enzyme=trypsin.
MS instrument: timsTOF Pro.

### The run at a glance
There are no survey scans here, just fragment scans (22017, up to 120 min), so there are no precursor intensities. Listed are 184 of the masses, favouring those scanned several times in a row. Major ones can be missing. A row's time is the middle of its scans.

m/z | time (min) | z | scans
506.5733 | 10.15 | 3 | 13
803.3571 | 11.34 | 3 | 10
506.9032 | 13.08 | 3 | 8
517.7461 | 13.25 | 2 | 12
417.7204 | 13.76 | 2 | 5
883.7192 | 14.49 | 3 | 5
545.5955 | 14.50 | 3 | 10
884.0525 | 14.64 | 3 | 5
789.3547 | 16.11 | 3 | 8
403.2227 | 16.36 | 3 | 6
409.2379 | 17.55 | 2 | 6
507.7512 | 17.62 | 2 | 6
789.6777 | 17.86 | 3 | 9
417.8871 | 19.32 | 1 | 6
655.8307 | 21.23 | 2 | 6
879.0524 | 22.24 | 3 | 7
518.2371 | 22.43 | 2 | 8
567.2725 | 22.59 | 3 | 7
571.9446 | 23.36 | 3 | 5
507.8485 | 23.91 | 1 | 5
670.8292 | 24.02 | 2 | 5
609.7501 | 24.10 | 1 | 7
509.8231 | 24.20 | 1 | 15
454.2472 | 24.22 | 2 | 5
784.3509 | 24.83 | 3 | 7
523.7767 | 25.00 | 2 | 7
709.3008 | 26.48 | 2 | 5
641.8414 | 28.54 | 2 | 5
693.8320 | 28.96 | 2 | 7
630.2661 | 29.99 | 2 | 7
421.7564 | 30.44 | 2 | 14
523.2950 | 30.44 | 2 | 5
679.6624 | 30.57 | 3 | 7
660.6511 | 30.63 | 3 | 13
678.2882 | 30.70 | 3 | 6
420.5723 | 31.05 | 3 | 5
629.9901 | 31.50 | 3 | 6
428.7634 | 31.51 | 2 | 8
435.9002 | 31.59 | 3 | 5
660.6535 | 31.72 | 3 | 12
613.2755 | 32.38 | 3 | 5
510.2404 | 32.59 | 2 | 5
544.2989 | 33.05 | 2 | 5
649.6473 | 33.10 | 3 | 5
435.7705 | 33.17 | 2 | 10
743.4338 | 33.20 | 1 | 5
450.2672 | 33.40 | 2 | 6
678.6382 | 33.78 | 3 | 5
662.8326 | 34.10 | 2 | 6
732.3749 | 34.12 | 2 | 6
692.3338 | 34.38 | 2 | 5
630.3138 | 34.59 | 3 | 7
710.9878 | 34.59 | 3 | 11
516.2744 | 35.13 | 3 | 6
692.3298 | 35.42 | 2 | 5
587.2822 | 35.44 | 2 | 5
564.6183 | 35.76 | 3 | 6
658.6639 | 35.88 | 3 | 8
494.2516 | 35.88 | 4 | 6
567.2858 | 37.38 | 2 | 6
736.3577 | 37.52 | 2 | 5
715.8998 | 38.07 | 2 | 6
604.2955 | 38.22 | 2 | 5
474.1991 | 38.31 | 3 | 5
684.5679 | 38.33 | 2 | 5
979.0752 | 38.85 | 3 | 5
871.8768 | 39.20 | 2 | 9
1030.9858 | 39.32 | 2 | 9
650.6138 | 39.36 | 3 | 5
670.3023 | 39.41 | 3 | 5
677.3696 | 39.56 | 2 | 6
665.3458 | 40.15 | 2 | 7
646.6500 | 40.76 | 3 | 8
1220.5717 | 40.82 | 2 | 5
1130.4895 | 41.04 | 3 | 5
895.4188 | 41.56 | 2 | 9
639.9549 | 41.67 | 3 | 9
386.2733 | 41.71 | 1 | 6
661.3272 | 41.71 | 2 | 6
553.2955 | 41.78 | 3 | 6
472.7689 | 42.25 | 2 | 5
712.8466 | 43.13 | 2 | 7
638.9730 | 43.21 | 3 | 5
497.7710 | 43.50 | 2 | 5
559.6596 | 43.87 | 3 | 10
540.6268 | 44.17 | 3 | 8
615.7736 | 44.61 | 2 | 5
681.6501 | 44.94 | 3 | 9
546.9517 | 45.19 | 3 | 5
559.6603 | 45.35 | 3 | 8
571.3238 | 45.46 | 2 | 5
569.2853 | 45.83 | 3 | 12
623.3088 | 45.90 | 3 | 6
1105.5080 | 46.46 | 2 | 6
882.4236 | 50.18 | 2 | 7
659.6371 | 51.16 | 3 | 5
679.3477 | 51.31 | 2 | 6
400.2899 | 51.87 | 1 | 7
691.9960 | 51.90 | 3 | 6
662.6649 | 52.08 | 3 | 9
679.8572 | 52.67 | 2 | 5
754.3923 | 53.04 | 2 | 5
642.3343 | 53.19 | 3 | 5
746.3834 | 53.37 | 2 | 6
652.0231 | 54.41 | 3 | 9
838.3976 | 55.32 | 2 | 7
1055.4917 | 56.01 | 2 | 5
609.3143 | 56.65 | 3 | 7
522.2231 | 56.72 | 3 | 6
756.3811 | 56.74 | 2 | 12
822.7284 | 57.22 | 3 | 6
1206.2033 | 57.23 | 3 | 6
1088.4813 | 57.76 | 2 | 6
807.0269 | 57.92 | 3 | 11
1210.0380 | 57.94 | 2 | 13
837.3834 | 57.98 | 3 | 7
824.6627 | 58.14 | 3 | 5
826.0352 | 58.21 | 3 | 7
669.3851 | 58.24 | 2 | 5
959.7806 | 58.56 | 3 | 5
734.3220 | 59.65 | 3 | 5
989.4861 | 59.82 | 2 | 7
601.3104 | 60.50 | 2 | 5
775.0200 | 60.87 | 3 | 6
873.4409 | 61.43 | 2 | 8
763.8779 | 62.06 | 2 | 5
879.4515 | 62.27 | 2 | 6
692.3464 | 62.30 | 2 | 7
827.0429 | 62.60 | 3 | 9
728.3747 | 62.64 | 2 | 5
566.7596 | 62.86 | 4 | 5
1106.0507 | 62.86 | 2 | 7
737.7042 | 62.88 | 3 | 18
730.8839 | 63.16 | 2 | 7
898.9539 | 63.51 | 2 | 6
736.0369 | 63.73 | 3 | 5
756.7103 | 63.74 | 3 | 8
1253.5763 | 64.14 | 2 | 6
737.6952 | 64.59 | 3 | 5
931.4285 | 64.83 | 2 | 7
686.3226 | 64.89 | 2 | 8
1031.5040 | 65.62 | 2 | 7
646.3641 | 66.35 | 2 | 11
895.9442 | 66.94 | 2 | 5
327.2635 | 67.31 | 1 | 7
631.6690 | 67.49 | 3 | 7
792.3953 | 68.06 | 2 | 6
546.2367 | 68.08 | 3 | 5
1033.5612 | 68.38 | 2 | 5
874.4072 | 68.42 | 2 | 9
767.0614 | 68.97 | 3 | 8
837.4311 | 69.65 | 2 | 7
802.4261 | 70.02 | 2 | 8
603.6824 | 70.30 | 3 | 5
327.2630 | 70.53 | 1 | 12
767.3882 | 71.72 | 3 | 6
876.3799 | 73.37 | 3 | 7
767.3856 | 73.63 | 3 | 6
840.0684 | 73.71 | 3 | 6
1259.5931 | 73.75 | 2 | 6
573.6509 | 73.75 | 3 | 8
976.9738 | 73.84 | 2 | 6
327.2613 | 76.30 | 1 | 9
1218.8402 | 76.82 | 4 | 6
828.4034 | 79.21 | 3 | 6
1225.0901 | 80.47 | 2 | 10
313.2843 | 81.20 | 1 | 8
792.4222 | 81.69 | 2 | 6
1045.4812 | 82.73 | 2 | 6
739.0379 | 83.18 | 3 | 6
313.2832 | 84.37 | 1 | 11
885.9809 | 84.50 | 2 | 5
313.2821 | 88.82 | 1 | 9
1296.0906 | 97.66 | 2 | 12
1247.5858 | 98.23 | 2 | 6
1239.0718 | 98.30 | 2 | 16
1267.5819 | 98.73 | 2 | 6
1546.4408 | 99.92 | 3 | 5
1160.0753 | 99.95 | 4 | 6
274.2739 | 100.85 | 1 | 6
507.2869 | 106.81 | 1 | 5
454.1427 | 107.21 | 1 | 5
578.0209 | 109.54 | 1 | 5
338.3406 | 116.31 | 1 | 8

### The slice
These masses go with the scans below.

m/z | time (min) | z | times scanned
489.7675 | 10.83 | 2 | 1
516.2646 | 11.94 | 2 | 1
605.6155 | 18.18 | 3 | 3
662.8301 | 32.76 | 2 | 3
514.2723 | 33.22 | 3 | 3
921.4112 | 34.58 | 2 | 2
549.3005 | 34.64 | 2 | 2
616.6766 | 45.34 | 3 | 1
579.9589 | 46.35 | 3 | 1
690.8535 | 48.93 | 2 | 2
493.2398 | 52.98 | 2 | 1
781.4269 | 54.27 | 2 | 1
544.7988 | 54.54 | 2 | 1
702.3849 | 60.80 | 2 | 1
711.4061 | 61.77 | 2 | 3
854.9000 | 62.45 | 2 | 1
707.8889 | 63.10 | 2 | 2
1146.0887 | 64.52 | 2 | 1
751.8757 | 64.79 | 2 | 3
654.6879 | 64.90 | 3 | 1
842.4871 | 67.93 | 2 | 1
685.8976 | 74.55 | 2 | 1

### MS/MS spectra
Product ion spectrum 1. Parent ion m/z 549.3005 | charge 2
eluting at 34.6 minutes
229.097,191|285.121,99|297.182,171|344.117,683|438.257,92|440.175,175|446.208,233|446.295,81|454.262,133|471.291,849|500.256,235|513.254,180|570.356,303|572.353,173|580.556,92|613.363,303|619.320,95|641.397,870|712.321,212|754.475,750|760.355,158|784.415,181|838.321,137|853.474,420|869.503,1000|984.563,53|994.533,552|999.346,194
Ranking:
  NNDLAVNPIK (0.99)
Interpreted peaks:
m/z 471.291: y4
m/z 570.356: y5
m/z 641.397: y6
m/z 754.475: y7
m/z 869.503: y8
m/z 344.117: b3
m/z 454.262: y4-NH3
m/z 440.175: b4-NH3

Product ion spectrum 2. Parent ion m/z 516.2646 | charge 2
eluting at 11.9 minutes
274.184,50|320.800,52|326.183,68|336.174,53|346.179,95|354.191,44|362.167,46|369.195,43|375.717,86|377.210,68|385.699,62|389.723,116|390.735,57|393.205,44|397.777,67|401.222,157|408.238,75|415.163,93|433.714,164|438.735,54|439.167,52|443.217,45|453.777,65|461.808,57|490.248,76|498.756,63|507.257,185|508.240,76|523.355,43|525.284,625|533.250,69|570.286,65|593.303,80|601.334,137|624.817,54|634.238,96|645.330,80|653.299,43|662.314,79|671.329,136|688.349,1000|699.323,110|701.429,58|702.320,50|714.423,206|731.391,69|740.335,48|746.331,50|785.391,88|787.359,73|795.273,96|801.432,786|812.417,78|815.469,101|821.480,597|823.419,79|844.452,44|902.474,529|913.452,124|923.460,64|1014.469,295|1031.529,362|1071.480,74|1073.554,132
Ranking:
  ETLYNHVR (0.98)
Interpreted peaks:
m/z 274.184: y2
m/z 525.284: y4
m/z 688.349: y5
m/z 801.432: y6
m/z 401.222: y6++
m/z 902.474: y7
m/z 671.329: y5-NH3
m/z 740.335: b6-H2O
m/z 507.257: precursor-H2O++

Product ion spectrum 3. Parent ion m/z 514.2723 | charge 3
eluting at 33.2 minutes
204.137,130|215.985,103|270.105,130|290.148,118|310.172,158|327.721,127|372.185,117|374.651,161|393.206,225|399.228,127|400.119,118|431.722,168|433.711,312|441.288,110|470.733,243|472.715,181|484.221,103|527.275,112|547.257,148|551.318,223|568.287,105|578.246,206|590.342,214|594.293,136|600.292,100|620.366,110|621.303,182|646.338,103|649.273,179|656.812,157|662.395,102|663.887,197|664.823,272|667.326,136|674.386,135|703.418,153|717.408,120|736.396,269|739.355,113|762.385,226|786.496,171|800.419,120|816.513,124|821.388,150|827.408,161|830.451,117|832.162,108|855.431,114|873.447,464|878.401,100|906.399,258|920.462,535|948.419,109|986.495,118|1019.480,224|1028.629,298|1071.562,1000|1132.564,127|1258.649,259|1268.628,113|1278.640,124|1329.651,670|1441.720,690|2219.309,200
Ranking:
  VLAADPTHGQAGIYK (0.99)
Interpreted peaks:
m/z 310.172: y2
m/z 551.318: y5
m/z 736.396: y7
m/z 873.447: y8
m/z 1071.562: y10
m/z 664.823: y13++
m/z 1441.720: y14
m/z 431.722: b9++
m/z 527.275: y10-H2O++

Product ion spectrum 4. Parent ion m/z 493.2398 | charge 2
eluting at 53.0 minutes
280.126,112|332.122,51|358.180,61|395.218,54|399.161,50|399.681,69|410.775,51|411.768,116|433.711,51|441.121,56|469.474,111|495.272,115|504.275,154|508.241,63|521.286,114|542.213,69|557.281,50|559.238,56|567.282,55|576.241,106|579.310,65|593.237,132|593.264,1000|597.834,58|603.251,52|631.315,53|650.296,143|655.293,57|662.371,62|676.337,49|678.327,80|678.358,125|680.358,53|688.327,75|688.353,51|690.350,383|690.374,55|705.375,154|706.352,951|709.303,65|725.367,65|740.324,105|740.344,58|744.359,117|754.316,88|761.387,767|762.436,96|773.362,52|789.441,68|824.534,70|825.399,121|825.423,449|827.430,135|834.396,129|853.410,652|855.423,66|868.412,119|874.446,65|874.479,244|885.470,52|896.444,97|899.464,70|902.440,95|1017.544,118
Ranking:
  SRFSDIFGG (0.90)
Interpreted peaks:
m/z 280.126: y3
m/z 508.241: y5
m/z 593.264: b5
m/z 706.352: b6
m/z 853.410: b7
m/z 576.241: b5-NH3
m/z 688.353: b6-H2O
m/z 825.423: a7

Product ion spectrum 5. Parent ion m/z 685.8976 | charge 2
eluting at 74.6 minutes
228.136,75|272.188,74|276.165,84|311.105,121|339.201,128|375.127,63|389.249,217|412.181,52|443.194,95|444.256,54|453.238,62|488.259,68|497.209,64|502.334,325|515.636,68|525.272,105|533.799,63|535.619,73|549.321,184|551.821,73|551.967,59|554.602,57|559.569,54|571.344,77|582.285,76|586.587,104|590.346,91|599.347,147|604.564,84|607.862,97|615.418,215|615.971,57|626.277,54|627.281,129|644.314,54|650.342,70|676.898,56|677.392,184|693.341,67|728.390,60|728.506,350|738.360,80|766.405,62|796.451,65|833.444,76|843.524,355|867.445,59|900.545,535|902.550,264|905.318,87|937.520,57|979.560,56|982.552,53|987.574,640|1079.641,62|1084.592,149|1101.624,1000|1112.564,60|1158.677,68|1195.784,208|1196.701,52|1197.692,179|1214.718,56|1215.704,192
Ranking:
  GVLNSGDLIILTR (0.99)
Interpreted peaks:
m/z 276.165: y2
m/z 389.249: y3
m/z 502.334: y4
m/z 615.418: y5
m/z 728.506: y6
m/z 843.524: y7
m/z 900.545: y8
m/z 987.574: y9
m/z 1101.624: y10
m/z 1214.718: y11
m/z 607.862: y11++
m/z 982.552: b10
m/z 1196.701: b12
m/z 1084.592: y10-NH3
m/z 1197.692: y11-NH3
m/z 599.347: y11-NH3++
m/z 453.238: b5-H2O
m/z 626.277: b7-NH3
m/z 676.898: precursor-H2O++
m/z 677.392: precursor-NH3++
m/z 228.136: LN internal

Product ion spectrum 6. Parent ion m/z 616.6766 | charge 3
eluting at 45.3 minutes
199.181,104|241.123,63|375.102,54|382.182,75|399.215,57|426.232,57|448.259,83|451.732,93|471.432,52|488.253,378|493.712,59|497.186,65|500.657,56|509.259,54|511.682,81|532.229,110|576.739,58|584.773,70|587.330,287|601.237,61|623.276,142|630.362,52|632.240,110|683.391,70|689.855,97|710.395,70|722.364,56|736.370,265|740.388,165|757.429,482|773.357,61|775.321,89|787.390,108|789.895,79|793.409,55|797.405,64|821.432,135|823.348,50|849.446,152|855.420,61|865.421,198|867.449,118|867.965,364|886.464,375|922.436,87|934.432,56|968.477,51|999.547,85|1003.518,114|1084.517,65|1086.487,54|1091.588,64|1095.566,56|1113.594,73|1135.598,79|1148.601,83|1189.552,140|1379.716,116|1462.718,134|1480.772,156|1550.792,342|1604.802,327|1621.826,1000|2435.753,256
Ranking:
  IIAATHQNLEGLVQQGR (0.99)
Interpreted peaks:
m/z 488.253: y4
m/z 587.330: y5
m/z 757.429: y7
m/z 886.464: y8
m/z 999.547: y9
m/z 1113.594: y10
m/z 689.855: y12++
m/z 740.388: y13++
m/z 1550.792: y14
m/z 1621.826: y15
m/z 867.965: y16++
m/z 849.446: b8
m/z 1091.588: b10
m/z 1148.601: b11
m/z 683.391: y6-NH3
m/z 1095.566: y10-H2O
m/z 1462.718: y13-NH3
m/z 1604.802: y15-NH3
m/z 199.181: a2

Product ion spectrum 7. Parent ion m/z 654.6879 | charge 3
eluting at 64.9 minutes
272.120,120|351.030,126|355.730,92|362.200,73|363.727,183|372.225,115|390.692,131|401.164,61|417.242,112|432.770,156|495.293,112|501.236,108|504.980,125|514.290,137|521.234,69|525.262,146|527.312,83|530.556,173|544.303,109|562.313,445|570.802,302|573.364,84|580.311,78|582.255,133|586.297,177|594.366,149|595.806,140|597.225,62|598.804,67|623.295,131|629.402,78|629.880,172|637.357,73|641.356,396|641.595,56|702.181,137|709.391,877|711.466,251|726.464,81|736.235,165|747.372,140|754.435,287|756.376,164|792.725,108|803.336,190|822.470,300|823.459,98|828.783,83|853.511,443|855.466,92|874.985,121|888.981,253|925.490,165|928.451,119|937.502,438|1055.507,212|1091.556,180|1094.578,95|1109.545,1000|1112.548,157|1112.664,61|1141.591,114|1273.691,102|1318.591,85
Ranking:
  IGDKVQLVGDDLFVTNTK (0.90)
Interpreted peaks:
m/z 362.200: y3
m/z 562.313: y5
m/z 709.391: y6
m/z 822.470: y7
m/z 937.502: y8
m/z 1109.545: y10
m/z 641.356: b6
m/z 754.435: b7
m/z 853.511: b8
m/z 570.802: b11++
m/z 544.303: y5-H2O
m/z 1091.556: y10-H2O
m/z 595.806: y11-H2O++
m/z 495.293: b5-H2O
m/z 401.164: GDDL internal

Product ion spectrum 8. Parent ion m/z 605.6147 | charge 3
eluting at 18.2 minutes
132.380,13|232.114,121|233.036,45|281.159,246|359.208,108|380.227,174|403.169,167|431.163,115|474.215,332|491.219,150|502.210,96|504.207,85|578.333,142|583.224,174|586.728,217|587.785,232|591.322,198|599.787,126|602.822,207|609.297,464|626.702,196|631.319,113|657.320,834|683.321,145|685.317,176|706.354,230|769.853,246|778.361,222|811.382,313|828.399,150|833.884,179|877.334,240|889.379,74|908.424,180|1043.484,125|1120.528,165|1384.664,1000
Ranking:
  C(cam)VGNAPPPNPQGC(cam)YRK (0.90)
Interpreted peaks:
m/z 683.321: y5
m/z 811.382: y6
m/z 908.424: y7
m/z 657.320: y11++
m/z 1384.664: y12
m/z 778.361: y14++
m/z 431.163: b4
m/z 502.210: b5
m/z 769.853: y14-NH3++
m/z 889.379: b9-H2O
m/z 232.114: a2
m/z 403.169: a4

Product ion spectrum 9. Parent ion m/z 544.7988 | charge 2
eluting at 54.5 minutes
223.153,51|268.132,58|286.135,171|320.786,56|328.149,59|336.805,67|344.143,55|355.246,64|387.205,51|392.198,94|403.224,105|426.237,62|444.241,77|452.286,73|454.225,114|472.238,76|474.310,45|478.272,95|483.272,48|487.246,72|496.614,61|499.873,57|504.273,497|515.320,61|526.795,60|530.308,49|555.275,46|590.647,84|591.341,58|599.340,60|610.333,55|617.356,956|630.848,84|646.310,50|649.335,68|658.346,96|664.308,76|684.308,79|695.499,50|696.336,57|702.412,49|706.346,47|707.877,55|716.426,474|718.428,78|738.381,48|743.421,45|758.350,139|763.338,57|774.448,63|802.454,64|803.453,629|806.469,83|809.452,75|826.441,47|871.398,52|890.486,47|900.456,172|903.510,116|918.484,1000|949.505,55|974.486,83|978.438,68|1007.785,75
Ranking:
  GIDSVLTEVR (0.99)
Interpreted peaks:
m/z 403.224: y3
m/z 504.273: y4
m/z 617.356: y5
m/z 716.426: y6
m/z 803.453: y7
m/z 918.484: y8
m/z 286.135: b3
m/z 472.238: b5
m/z 487.246: y4-NH3
m/z 599.340: y5-H2O
m/z 900.456: y8-H2O
m/z 268.132: b3-H2O
m/z 454.225: b5-H2O
m/z 444.241: a5

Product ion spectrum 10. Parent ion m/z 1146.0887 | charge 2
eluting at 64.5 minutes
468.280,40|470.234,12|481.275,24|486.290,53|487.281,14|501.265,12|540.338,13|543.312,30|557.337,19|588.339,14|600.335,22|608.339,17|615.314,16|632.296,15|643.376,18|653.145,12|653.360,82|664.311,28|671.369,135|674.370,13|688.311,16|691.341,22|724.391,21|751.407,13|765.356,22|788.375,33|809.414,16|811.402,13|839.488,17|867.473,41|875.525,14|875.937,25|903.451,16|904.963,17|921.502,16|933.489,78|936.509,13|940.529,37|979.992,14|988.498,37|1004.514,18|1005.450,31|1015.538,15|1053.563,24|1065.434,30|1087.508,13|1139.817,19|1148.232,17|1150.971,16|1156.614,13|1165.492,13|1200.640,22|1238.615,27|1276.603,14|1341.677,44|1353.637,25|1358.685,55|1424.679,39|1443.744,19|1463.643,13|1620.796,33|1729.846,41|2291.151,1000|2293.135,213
Ranking:
  TTIAVGQPVADFSAPATSETTVK (0.90)
Interpreted peaks:
m/z 933.489: y9
m/z 1004.514: y10
m/z 1238.615: y12
m/z 1353.637: y13
m/z 1424.679: y14
m/z 1620.796: y16
m/z 903.451: y18++
m/z 988.498: y20++
m/z 486.290: b5
m/z 543.312: b6
m/z 671.369: b7
m/z 1053.563: b11
m/z 1200.640: b12
m/z 1358.685: b14
m/z 979.992: y20-NH3++
m/z 468.280: b5-H2O
m/z 653.360: b7-H2O
m/z 751.407: b8-NH3
m/z 921.502: b10-NH3
m/z 1341.677: b14-NH3
m/z 643.376: a7

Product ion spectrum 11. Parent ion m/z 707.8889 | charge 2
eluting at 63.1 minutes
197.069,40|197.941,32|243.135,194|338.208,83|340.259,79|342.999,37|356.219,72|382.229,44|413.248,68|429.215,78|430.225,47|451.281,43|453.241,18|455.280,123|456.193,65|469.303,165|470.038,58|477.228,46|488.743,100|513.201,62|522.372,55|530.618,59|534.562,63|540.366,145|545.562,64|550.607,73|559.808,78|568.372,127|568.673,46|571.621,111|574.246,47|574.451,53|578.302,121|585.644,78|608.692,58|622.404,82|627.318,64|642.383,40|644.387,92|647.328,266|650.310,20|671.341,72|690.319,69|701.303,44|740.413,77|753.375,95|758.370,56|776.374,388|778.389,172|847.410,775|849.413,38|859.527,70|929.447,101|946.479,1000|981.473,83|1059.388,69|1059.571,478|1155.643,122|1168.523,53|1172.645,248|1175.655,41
Ranking:
  EILLVAEAVSNEK (0.99)
Interpreted peaks:
m/z 477.228: y4
m/z 647.328: y6
m/z 776.374: y7
m/z 847.410: y8
m/z 946.479: y9
m/z 1059.571: y10
m/z 1172.645: y11
m/z 243.135: b2
m/z 356.219: b3
m/z 469.303: b4
m/z 568.372: b5
m/z 758.370: y7-H2O
m/z 929.447: y9-NH3
m/z 1155.643: y11-NH3
m/z 338.208: b3-H2O
m/z 340.259: ILL internal

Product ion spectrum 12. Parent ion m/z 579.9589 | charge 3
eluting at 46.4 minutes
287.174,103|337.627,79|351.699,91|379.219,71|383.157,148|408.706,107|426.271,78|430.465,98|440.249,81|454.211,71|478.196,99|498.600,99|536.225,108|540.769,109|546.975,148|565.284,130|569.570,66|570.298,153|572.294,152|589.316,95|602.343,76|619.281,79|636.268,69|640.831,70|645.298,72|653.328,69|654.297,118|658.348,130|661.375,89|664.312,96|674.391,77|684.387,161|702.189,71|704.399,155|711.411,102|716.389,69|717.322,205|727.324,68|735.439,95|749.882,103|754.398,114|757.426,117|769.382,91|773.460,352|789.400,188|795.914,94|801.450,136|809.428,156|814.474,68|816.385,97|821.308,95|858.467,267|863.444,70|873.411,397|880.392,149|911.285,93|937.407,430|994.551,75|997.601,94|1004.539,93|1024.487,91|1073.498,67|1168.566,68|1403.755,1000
Ranking:
  FTRPVTVGYM(ox)YM(ox)LK (0.90)
Interpreted peaks:
m/z 570.298: y4
m/z 717.322: y5
m/z 880.392: y6
m/z 937.407: y7
m/z 795.914: y13++
m/z 351.699: b6++
m/z 801.450: b7
m/z 858.467: b8
m/z 1168.566: b10
m/z 653.328: y5-CH4SO
m/z 816.385: y6-CH4SO
m/z 873.411: y7-CH4SO
m/z 684.387: b6-H2O
m/z 1004.539: b9-NH3
m/z 773.460: a7

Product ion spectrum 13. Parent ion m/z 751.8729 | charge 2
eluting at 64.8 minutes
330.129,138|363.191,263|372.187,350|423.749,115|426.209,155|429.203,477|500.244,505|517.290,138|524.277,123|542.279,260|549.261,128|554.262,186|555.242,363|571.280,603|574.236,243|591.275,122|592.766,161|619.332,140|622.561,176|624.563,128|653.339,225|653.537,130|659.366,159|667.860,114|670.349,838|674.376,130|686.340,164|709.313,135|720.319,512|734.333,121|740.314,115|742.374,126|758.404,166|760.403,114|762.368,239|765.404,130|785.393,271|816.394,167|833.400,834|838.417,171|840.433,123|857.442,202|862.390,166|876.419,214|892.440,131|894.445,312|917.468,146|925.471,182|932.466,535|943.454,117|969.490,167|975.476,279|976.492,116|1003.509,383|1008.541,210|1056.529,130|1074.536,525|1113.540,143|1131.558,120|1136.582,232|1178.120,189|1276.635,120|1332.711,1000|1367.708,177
Ranking:
  FSGVAEEIVAAGPQQ (0.99)
Interpreted peaks:
m/z 372.187: y3
m/z 429.203: y4
m/z 500.244: y5
m/z 571.280: y6
m/z 670.349: y7
m/z 591.275: b6
m/z 720.319: b7
m/z 833.400: b8
m/z 932.466: b9
m/z 1003.509: b10
m/z 1074.536: b11
m/z 1131.558: b12
m/z 554.262: y6-NH3
m/z 1056.529: b11-H2O
m/z 1113.540: b12-H2O
m/z 330.129: AEE internal

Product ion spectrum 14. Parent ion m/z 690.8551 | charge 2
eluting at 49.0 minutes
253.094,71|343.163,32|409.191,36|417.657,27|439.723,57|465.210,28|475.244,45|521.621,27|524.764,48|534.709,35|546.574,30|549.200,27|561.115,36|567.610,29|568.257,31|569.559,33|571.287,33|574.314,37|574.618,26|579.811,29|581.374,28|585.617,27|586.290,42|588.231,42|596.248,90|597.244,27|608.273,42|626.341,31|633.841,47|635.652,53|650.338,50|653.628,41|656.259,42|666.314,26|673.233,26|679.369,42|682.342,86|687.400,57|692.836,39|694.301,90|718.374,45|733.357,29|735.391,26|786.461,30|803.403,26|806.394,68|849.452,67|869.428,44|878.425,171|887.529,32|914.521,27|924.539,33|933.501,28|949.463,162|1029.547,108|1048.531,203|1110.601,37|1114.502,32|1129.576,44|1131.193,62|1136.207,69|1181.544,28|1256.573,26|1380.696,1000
Ranking:
  DHVDQVLAAVKGE (0.99)
Interpreted peaks:
m/z 574.314: y6
m/z 687.400: y7
m/z 786.461: y8
m/z 914.521: y9
m/z 1029.547: y10
m/z 253.094: b2
m/z 694.301: b6
m/z 878.425: b8
m/z 439.723: b8++
m/z 949.463: b9
m/z 475.244: b9++
m/z 1048.531: b10
m/z 524.764: b10++
m/z 1110.601: y11-H2O
m/z 579.811: b11-H2O++
m/z 666.314: a6
m/z 682.342: precursor-NH3++
m/z 1380.696: precursor

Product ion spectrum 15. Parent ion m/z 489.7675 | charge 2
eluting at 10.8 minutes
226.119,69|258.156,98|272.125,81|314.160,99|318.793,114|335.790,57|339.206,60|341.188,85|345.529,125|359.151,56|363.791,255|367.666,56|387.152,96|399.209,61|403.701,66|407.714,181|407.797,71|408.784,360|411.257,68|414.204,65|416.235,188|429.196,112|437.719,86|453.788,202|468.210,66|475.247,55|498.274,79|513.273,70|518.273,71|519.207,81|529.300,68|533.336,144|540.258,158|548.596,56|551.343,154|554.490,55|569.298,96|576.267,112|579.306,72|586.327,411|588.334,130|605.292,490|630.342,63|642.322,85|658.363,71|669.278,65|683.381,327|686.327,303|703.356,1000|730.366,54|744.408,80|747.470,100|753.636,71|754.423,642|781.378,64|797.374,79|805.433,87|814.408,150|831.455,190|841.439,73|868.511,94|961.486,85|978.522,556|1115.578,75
Ranking:
  FKDDVVQK (0.60)
Interpreted peaks:
m/z 588.334: y5
m/z 703.356: y6
m/z 831.455: y7
m/z 416.235: y7++
m/z 605.292: b5
m/z 814.408: b7-H2O
m/z 978.522: precursor
m/z 429.196: DDVV internal

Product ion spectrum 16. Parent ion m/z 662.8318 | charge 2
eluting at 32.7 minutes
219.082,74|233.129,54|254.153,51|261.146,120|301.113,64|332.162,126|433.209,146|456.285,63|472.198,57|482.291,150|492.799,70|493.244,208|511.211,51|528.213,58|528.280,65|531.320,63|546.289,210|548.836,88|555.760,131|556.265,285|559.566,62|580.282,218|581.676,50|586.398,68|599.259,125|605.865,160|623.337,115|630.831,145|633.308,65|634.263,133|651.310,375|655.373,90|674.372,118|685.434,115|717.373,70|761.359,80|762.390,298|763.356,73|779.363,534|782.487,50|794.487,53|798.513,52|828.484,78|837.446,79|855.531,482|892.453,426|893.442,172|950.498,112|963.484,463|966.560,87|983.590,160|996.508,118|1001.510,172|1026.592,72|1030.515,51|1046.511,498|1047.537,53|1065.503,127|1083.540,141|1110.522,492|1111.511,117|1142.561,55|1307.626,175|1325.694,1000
Ranking:
  TLM(ox)ALQASTMNK (0.99)
Interpreted peaks:
m/z 493.244: y4
m/z 580.282: y5
m/z 651.310: y6
m/z 779.363: y7
m/z 892.453: y8
m/z 963.484: y9
m/z 1110.522: y10
m/z 555.760: y10++
m/z 433.209: b4
m/z 546.289: b5
m/z 633.308: y6-H2O
m/z 761.359: y7-H2O
m/z 482.291: b5-CH4SO
m/z 528.280: b5-H2O
m/z 1046.511: b10-H2O
m/z 630.831: precursor-CH4SO++
m/z 332.162: LM(ox)A internal

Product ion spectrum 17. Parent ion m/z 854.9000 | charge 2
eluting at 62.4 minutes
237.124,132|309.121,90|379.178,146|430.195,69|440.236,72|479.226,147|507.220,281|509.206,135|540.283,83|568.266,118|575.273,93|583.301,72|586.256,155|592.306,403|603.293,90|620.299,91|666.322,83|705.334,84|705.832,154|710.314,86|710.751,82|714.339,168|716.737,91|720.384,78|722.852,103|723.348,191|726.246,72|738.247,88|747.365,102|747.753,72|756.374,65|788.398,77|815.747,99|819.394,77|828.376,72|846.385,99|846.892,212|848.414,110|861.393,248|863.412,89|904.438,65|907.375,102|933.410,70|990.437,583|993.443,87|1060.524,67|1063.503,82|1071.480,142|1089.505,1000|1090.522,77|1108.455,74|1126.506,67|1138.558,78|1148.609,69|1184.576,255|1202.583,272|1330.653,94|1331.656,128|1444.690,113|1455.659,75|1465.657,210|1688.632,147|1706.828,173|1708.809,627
Ranking:
  TYNQIVEDYTTFSK (0.99)
Interpreted peaks:
m/z 583.301: y5
m/z 861.393: y7
m/z 990.437: y8
m/z 1089.505: y9
m/z 1202.583: y10
m/z 1330.653: y11
m/z 1444.690: y12
m/z 722.852: y12++
m/z 507.220: b4
m/z 620.299: b5
m/z 848.414: b7
m/z 1126.506: b9
m/z 1071.480: y9-H2O
m/z 1184.576: y10-H2O
m/z 714.339: y12-NH3++
m/z 237.124: a2
m/z 479.226: a4
m/z 592.306: a5
m/z 846.385: precursor-NH3++
m/z 1708.809: precursor
m/z 1331.656: y11 13C

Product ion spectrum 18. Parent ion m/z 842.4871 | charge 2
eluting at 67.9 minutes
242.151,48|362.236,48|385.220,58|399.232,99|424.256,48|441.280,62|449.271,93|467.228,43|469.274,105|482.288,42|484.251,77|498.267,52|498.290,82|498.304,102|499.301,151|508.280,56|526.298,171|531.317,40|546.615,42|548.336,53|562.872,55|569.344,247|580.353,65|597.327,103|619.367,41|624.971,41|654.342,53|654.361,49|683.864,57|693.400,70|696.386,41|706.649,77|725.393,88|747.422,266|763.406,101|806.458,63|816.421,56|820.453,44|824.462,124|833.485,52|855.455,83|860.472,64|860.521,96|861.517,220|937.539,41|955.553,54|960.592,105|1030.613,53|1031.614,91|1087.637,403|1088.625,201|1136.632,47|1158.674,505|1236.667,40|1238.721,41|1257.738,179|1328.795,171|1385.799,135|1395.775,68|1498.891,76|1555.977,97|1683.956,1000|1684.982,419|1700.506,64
Ranking:
  GAGIGAVAGAVLGAAVSSKK (0.99)
Interpreted peaks:
m/z 362.236: y3
m/z 449.271: y4
m/z 548.336: y5
m/z 619.367: y6
m/z 747.422: y8
m/z 860.521: y9
m/z 1030.613: y11
m/z 1087.637: y12
m/z 1158.674: y13
m/z 1257.738: y14
m/z 1328.795: y15
m/z 1385.799: y16
m/z 693.400: y16++
m/z 1498.891: y17
m/z 526.298: b7
m/z 597.327: b8
m/z 654.361: b9
m/z 725.393: b10
m/z 824.462: b11
m/z 937.539: b12
m/z 1136.632: b15
m/z 531.317: y5-NH3
m/z 508.280: b7-H2O
m/z 806.458: b11-H2O
m/z 833.485: precursor-H2O++
m/z 1683.956: precursor

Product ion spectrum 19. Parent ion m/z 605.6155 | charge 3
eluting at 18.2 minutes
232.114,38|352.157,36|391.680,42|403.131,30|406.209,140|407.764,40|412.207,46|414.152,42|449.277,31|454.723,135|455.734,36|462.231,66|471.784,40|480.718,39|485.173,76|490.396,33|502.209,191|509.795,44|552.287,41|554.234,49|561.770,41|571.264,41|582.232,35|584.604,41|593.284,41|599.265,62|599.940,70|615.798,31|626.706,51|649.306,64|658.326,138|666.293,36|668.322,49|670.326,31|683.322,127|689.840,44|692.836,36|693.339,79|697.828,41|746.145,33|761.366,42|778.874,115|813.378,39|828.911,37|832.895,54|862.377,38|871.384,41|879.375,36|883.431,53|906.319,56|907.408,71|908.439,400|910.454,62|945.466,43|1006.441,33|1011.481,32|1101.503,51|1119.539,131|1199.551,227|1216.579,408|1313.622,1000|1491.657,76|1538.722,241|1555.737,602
Same precursor as scan 8 and at about the same time. Recurring here: that scan's b5, y5 and y7.
Ranking:
  C(cam)VGNAPPPNPQGC(cam)YRK (0.90)
Interpreted peaks:
m/z 683.322: y5
m/z 908.439: y7
m/z 454.723: y7++
m/z 1119.539: y9
m/z 1216.579: y10
m/z 1313.622: y11
m/z 692.836: y12++
m/z 1555.737: y14
m/z 502.209: b5
m/z 599.265: b6
m/z 907.408: b9
m/z 666.293: y5-NH3
m/z 1199.551: y10-NH3
m/z 1538.722: y14-NH3
m/z 414.152: b4-NH3
m/z 485.173: b5-NH3
m/z 582.232: b6-NH3
m/z 232.114: a2
m/z 571.264: a6
m/z 599.940: precursor-NH3+++
m/z 406.209: PPPN internal

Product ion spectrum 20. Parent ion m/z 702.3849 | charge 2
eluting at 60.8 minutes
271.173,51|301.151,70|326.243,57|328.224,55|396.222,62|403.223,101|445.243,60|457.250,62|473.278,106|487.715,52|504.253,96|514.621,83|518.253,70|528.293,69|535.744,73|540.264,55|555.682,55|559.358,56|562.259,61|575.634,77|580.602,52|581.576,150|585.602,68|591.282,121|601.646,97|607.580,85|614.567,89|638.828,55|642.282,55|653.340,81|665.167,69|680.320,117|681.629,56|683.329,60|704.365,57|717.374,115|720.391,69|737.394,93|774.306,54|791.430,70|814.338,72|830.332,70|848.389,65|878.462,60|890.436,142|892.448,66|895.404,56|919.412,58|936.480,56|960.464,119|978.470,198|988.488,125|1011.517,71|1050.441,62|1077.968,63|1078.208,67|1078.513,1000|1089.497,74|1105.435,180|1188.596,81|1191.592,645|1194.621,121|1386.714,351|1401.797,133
Ranking:
  VLITSGELSNWGK (0.99)
Interpreted peaks:
m/z 504.253: y4
m/z 591.282: y5
m/z 704.365: y6
m/z 890.436: y8
m/z 1078.513: y10
m/z 1191.592: y11
m/z 326.243: b3

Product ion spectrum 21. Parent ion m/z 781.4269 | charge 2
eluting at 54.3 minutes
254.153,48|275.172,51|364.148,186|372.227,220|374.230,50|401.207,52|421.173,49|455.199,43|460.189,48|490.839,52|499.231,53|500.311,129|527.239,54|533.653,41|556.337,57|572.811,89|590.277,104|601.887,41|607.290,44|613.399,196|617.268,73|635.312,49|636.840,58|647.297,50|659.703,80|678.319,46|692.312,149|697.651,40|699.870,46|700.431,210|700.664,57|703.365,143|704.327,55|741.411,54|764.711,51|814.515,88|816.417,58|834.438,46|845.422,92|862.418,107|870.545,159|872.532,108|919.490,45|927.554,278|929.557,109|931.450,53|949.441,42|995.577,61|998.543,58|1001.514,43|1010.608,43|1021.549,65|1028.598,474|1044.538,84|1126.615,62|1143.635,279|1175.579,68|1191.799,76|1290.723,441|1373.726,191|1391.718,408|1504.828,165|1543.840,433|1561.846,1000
Ranking:
  GITFDTGGISLKPGAK (0.99)
Interpreted peaks:
m/z 275.172: y3
m/z 372.227: y4
m/z 500.311: y5
m/z 613.399: y6
m/z 700.431: y7
m/z 870.545: y9
m/z 927.554: y10
m/z 1028.598: y11
m/z 1143.635: y12
m/z 1290.723: y13
m/z 1391.718: y14
m/z 1504.828: y15
m/z 635.312: b6
m/z 692.312: b7
m/z 862.418: b9
m/z 949.441: b10
m/z 1010.608: y11-H2O
m/z 1126.615: y12-NH3
m/z 636.840: y13-H2O++
m/z 1373.726: y14-H2O
m/z 254.153: b3-H2O
m/z 931.450: b10-H2O
m/z 1044.538: b11-H2O
m/z 699.870: b15-NH3++
m/z 1561.846: precursor
m/z 364.148: TFD internal

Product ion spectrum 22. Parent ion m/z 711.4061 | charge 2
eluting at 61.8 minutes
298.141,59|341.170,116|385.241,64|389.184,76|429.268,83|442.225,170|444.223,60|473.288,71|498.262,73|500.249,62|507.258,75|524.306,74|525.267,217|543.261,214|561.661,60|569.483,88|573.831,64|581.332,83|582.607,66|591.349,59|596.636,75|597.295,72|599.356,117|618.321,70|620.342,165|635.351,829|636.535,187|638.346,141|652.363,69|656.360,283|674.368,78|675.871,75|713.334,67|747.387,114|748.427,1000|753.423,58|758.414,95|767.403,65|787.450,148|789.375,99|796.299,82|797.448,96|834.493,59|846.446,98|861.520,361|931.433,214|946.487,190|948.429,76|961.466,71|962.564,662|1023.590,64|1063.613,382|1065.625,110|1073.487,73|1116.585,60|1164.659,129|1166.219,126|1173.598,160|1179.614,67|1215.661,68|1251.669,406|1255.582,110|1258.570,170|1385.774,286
Ranking:
  AVSTTTILPSYIR (0.99)
Interpreted peaks:
m/z 635.351: y5
m/z 748.427: y6
m/z 861.520: y7
m/z 962.564: y8
m/z 1063.613: y9
m/z 1164.659: y10
m/z 674.368: b7
m/z 787.450: b8
m/z 618.321: y5-NH3
m/z 573.831: y10-H2O++
m/z 442.225: b5-H2O
m/z 656.360: b7-H2O
m/z 1116.585: b11-H2O
m/z 429.268: TTIL internal

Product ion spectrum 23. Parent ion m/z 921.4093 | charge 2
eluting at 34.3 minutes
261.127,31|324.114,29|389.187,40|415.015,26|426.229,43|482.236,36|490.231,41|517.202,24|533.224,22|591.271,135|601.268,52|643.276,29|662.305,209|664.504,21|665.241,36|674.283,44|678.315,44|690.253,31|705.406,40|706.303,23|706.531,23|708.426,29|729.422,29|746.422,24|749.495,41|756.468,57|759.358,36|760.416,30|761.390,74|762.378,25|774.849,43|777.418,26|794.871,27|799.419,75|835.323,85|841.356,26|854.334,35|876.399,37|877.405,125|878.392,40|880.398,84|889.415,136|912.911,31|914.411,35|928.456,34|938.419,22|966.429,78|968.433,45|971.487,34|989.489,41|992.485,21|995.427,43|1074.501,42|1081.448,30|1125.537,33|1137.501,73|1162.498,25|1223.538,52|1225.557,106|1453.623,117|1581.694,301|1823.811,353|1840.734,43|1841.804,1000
Ranking:
  M(ox)IQTESM(ox)LDVADNSGAK (0.99)
Interpreted peaks:
m/z 591.271: y6
m/z 662.305: y7
m/z 761.390: y8
m/z 876.399: y9
m/z 989.489: y10
m/z 1223.538: y12
m/z 1453.623: y14
m/z 1581.694: y15
m/z 261.127: b2
m/z 389.187: b3
m/z 490.231: b4
m/z 706.303: b6
m/z 966.429: b8
m/z 1081.448: b9
m/z 971.487: y10-H2O
m/z 601.268: b5-H2O
m/z 835.323: b7-H2O
m/z 1162.498: b10-H2O
m/z 889.415: precursor-CH4SO++
m/z 912.911: precursor-NH3++

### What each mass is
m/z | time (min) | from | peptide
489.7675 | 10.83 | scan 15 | FKDDVVQK (uncertain)
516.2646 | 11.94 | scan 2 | ETLYNHVR
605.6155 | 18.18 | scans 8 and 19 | C(cam)VGNAPPPNPQGC(cam)YRK
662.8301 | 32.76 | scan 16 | TLM(ox)ALQASTMNK
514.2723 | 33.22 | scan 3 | VLAADPTHGQAGIYK
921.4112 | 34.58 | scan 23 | M(ox)IQTESM(ox)LDVADNSGAK
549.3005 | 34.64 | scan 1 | NNDLAVNPIK
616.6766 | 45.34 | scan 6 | IIAATHQNLEGLVQQGR
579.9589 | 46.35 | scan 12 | FTRPVTVGYM(ox)YM(ox)LK
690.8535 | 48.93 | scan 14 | DHVDQVLAAVKGE
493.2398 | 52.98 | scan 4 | SRFSDIFGG
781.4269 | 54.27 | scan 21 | GITFDTGGISLKPGAK
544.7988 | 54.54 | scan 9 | GIDSVLTEVR
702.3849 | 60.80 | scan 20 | VLITSGELSNWGK
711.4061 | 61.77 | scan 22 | AVSTTTILPSYIR
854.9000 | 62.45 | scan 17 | TYNQIVEDYTTFSK
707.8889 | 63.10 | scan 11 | EILLVAEAVSNEK
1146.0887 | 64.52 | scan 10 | TTIAVGQPVADFSAPATSETTVK
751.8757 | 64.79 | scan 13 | FSGVAEEIVAAGPQQ
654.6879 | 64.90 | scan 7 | IGDKVQLVGDDLFVTNTK
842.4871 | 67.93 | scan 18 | GAGIGAVAGAVLGAAVSSKK
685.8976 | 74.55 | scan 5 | GVLNSGDLIILTR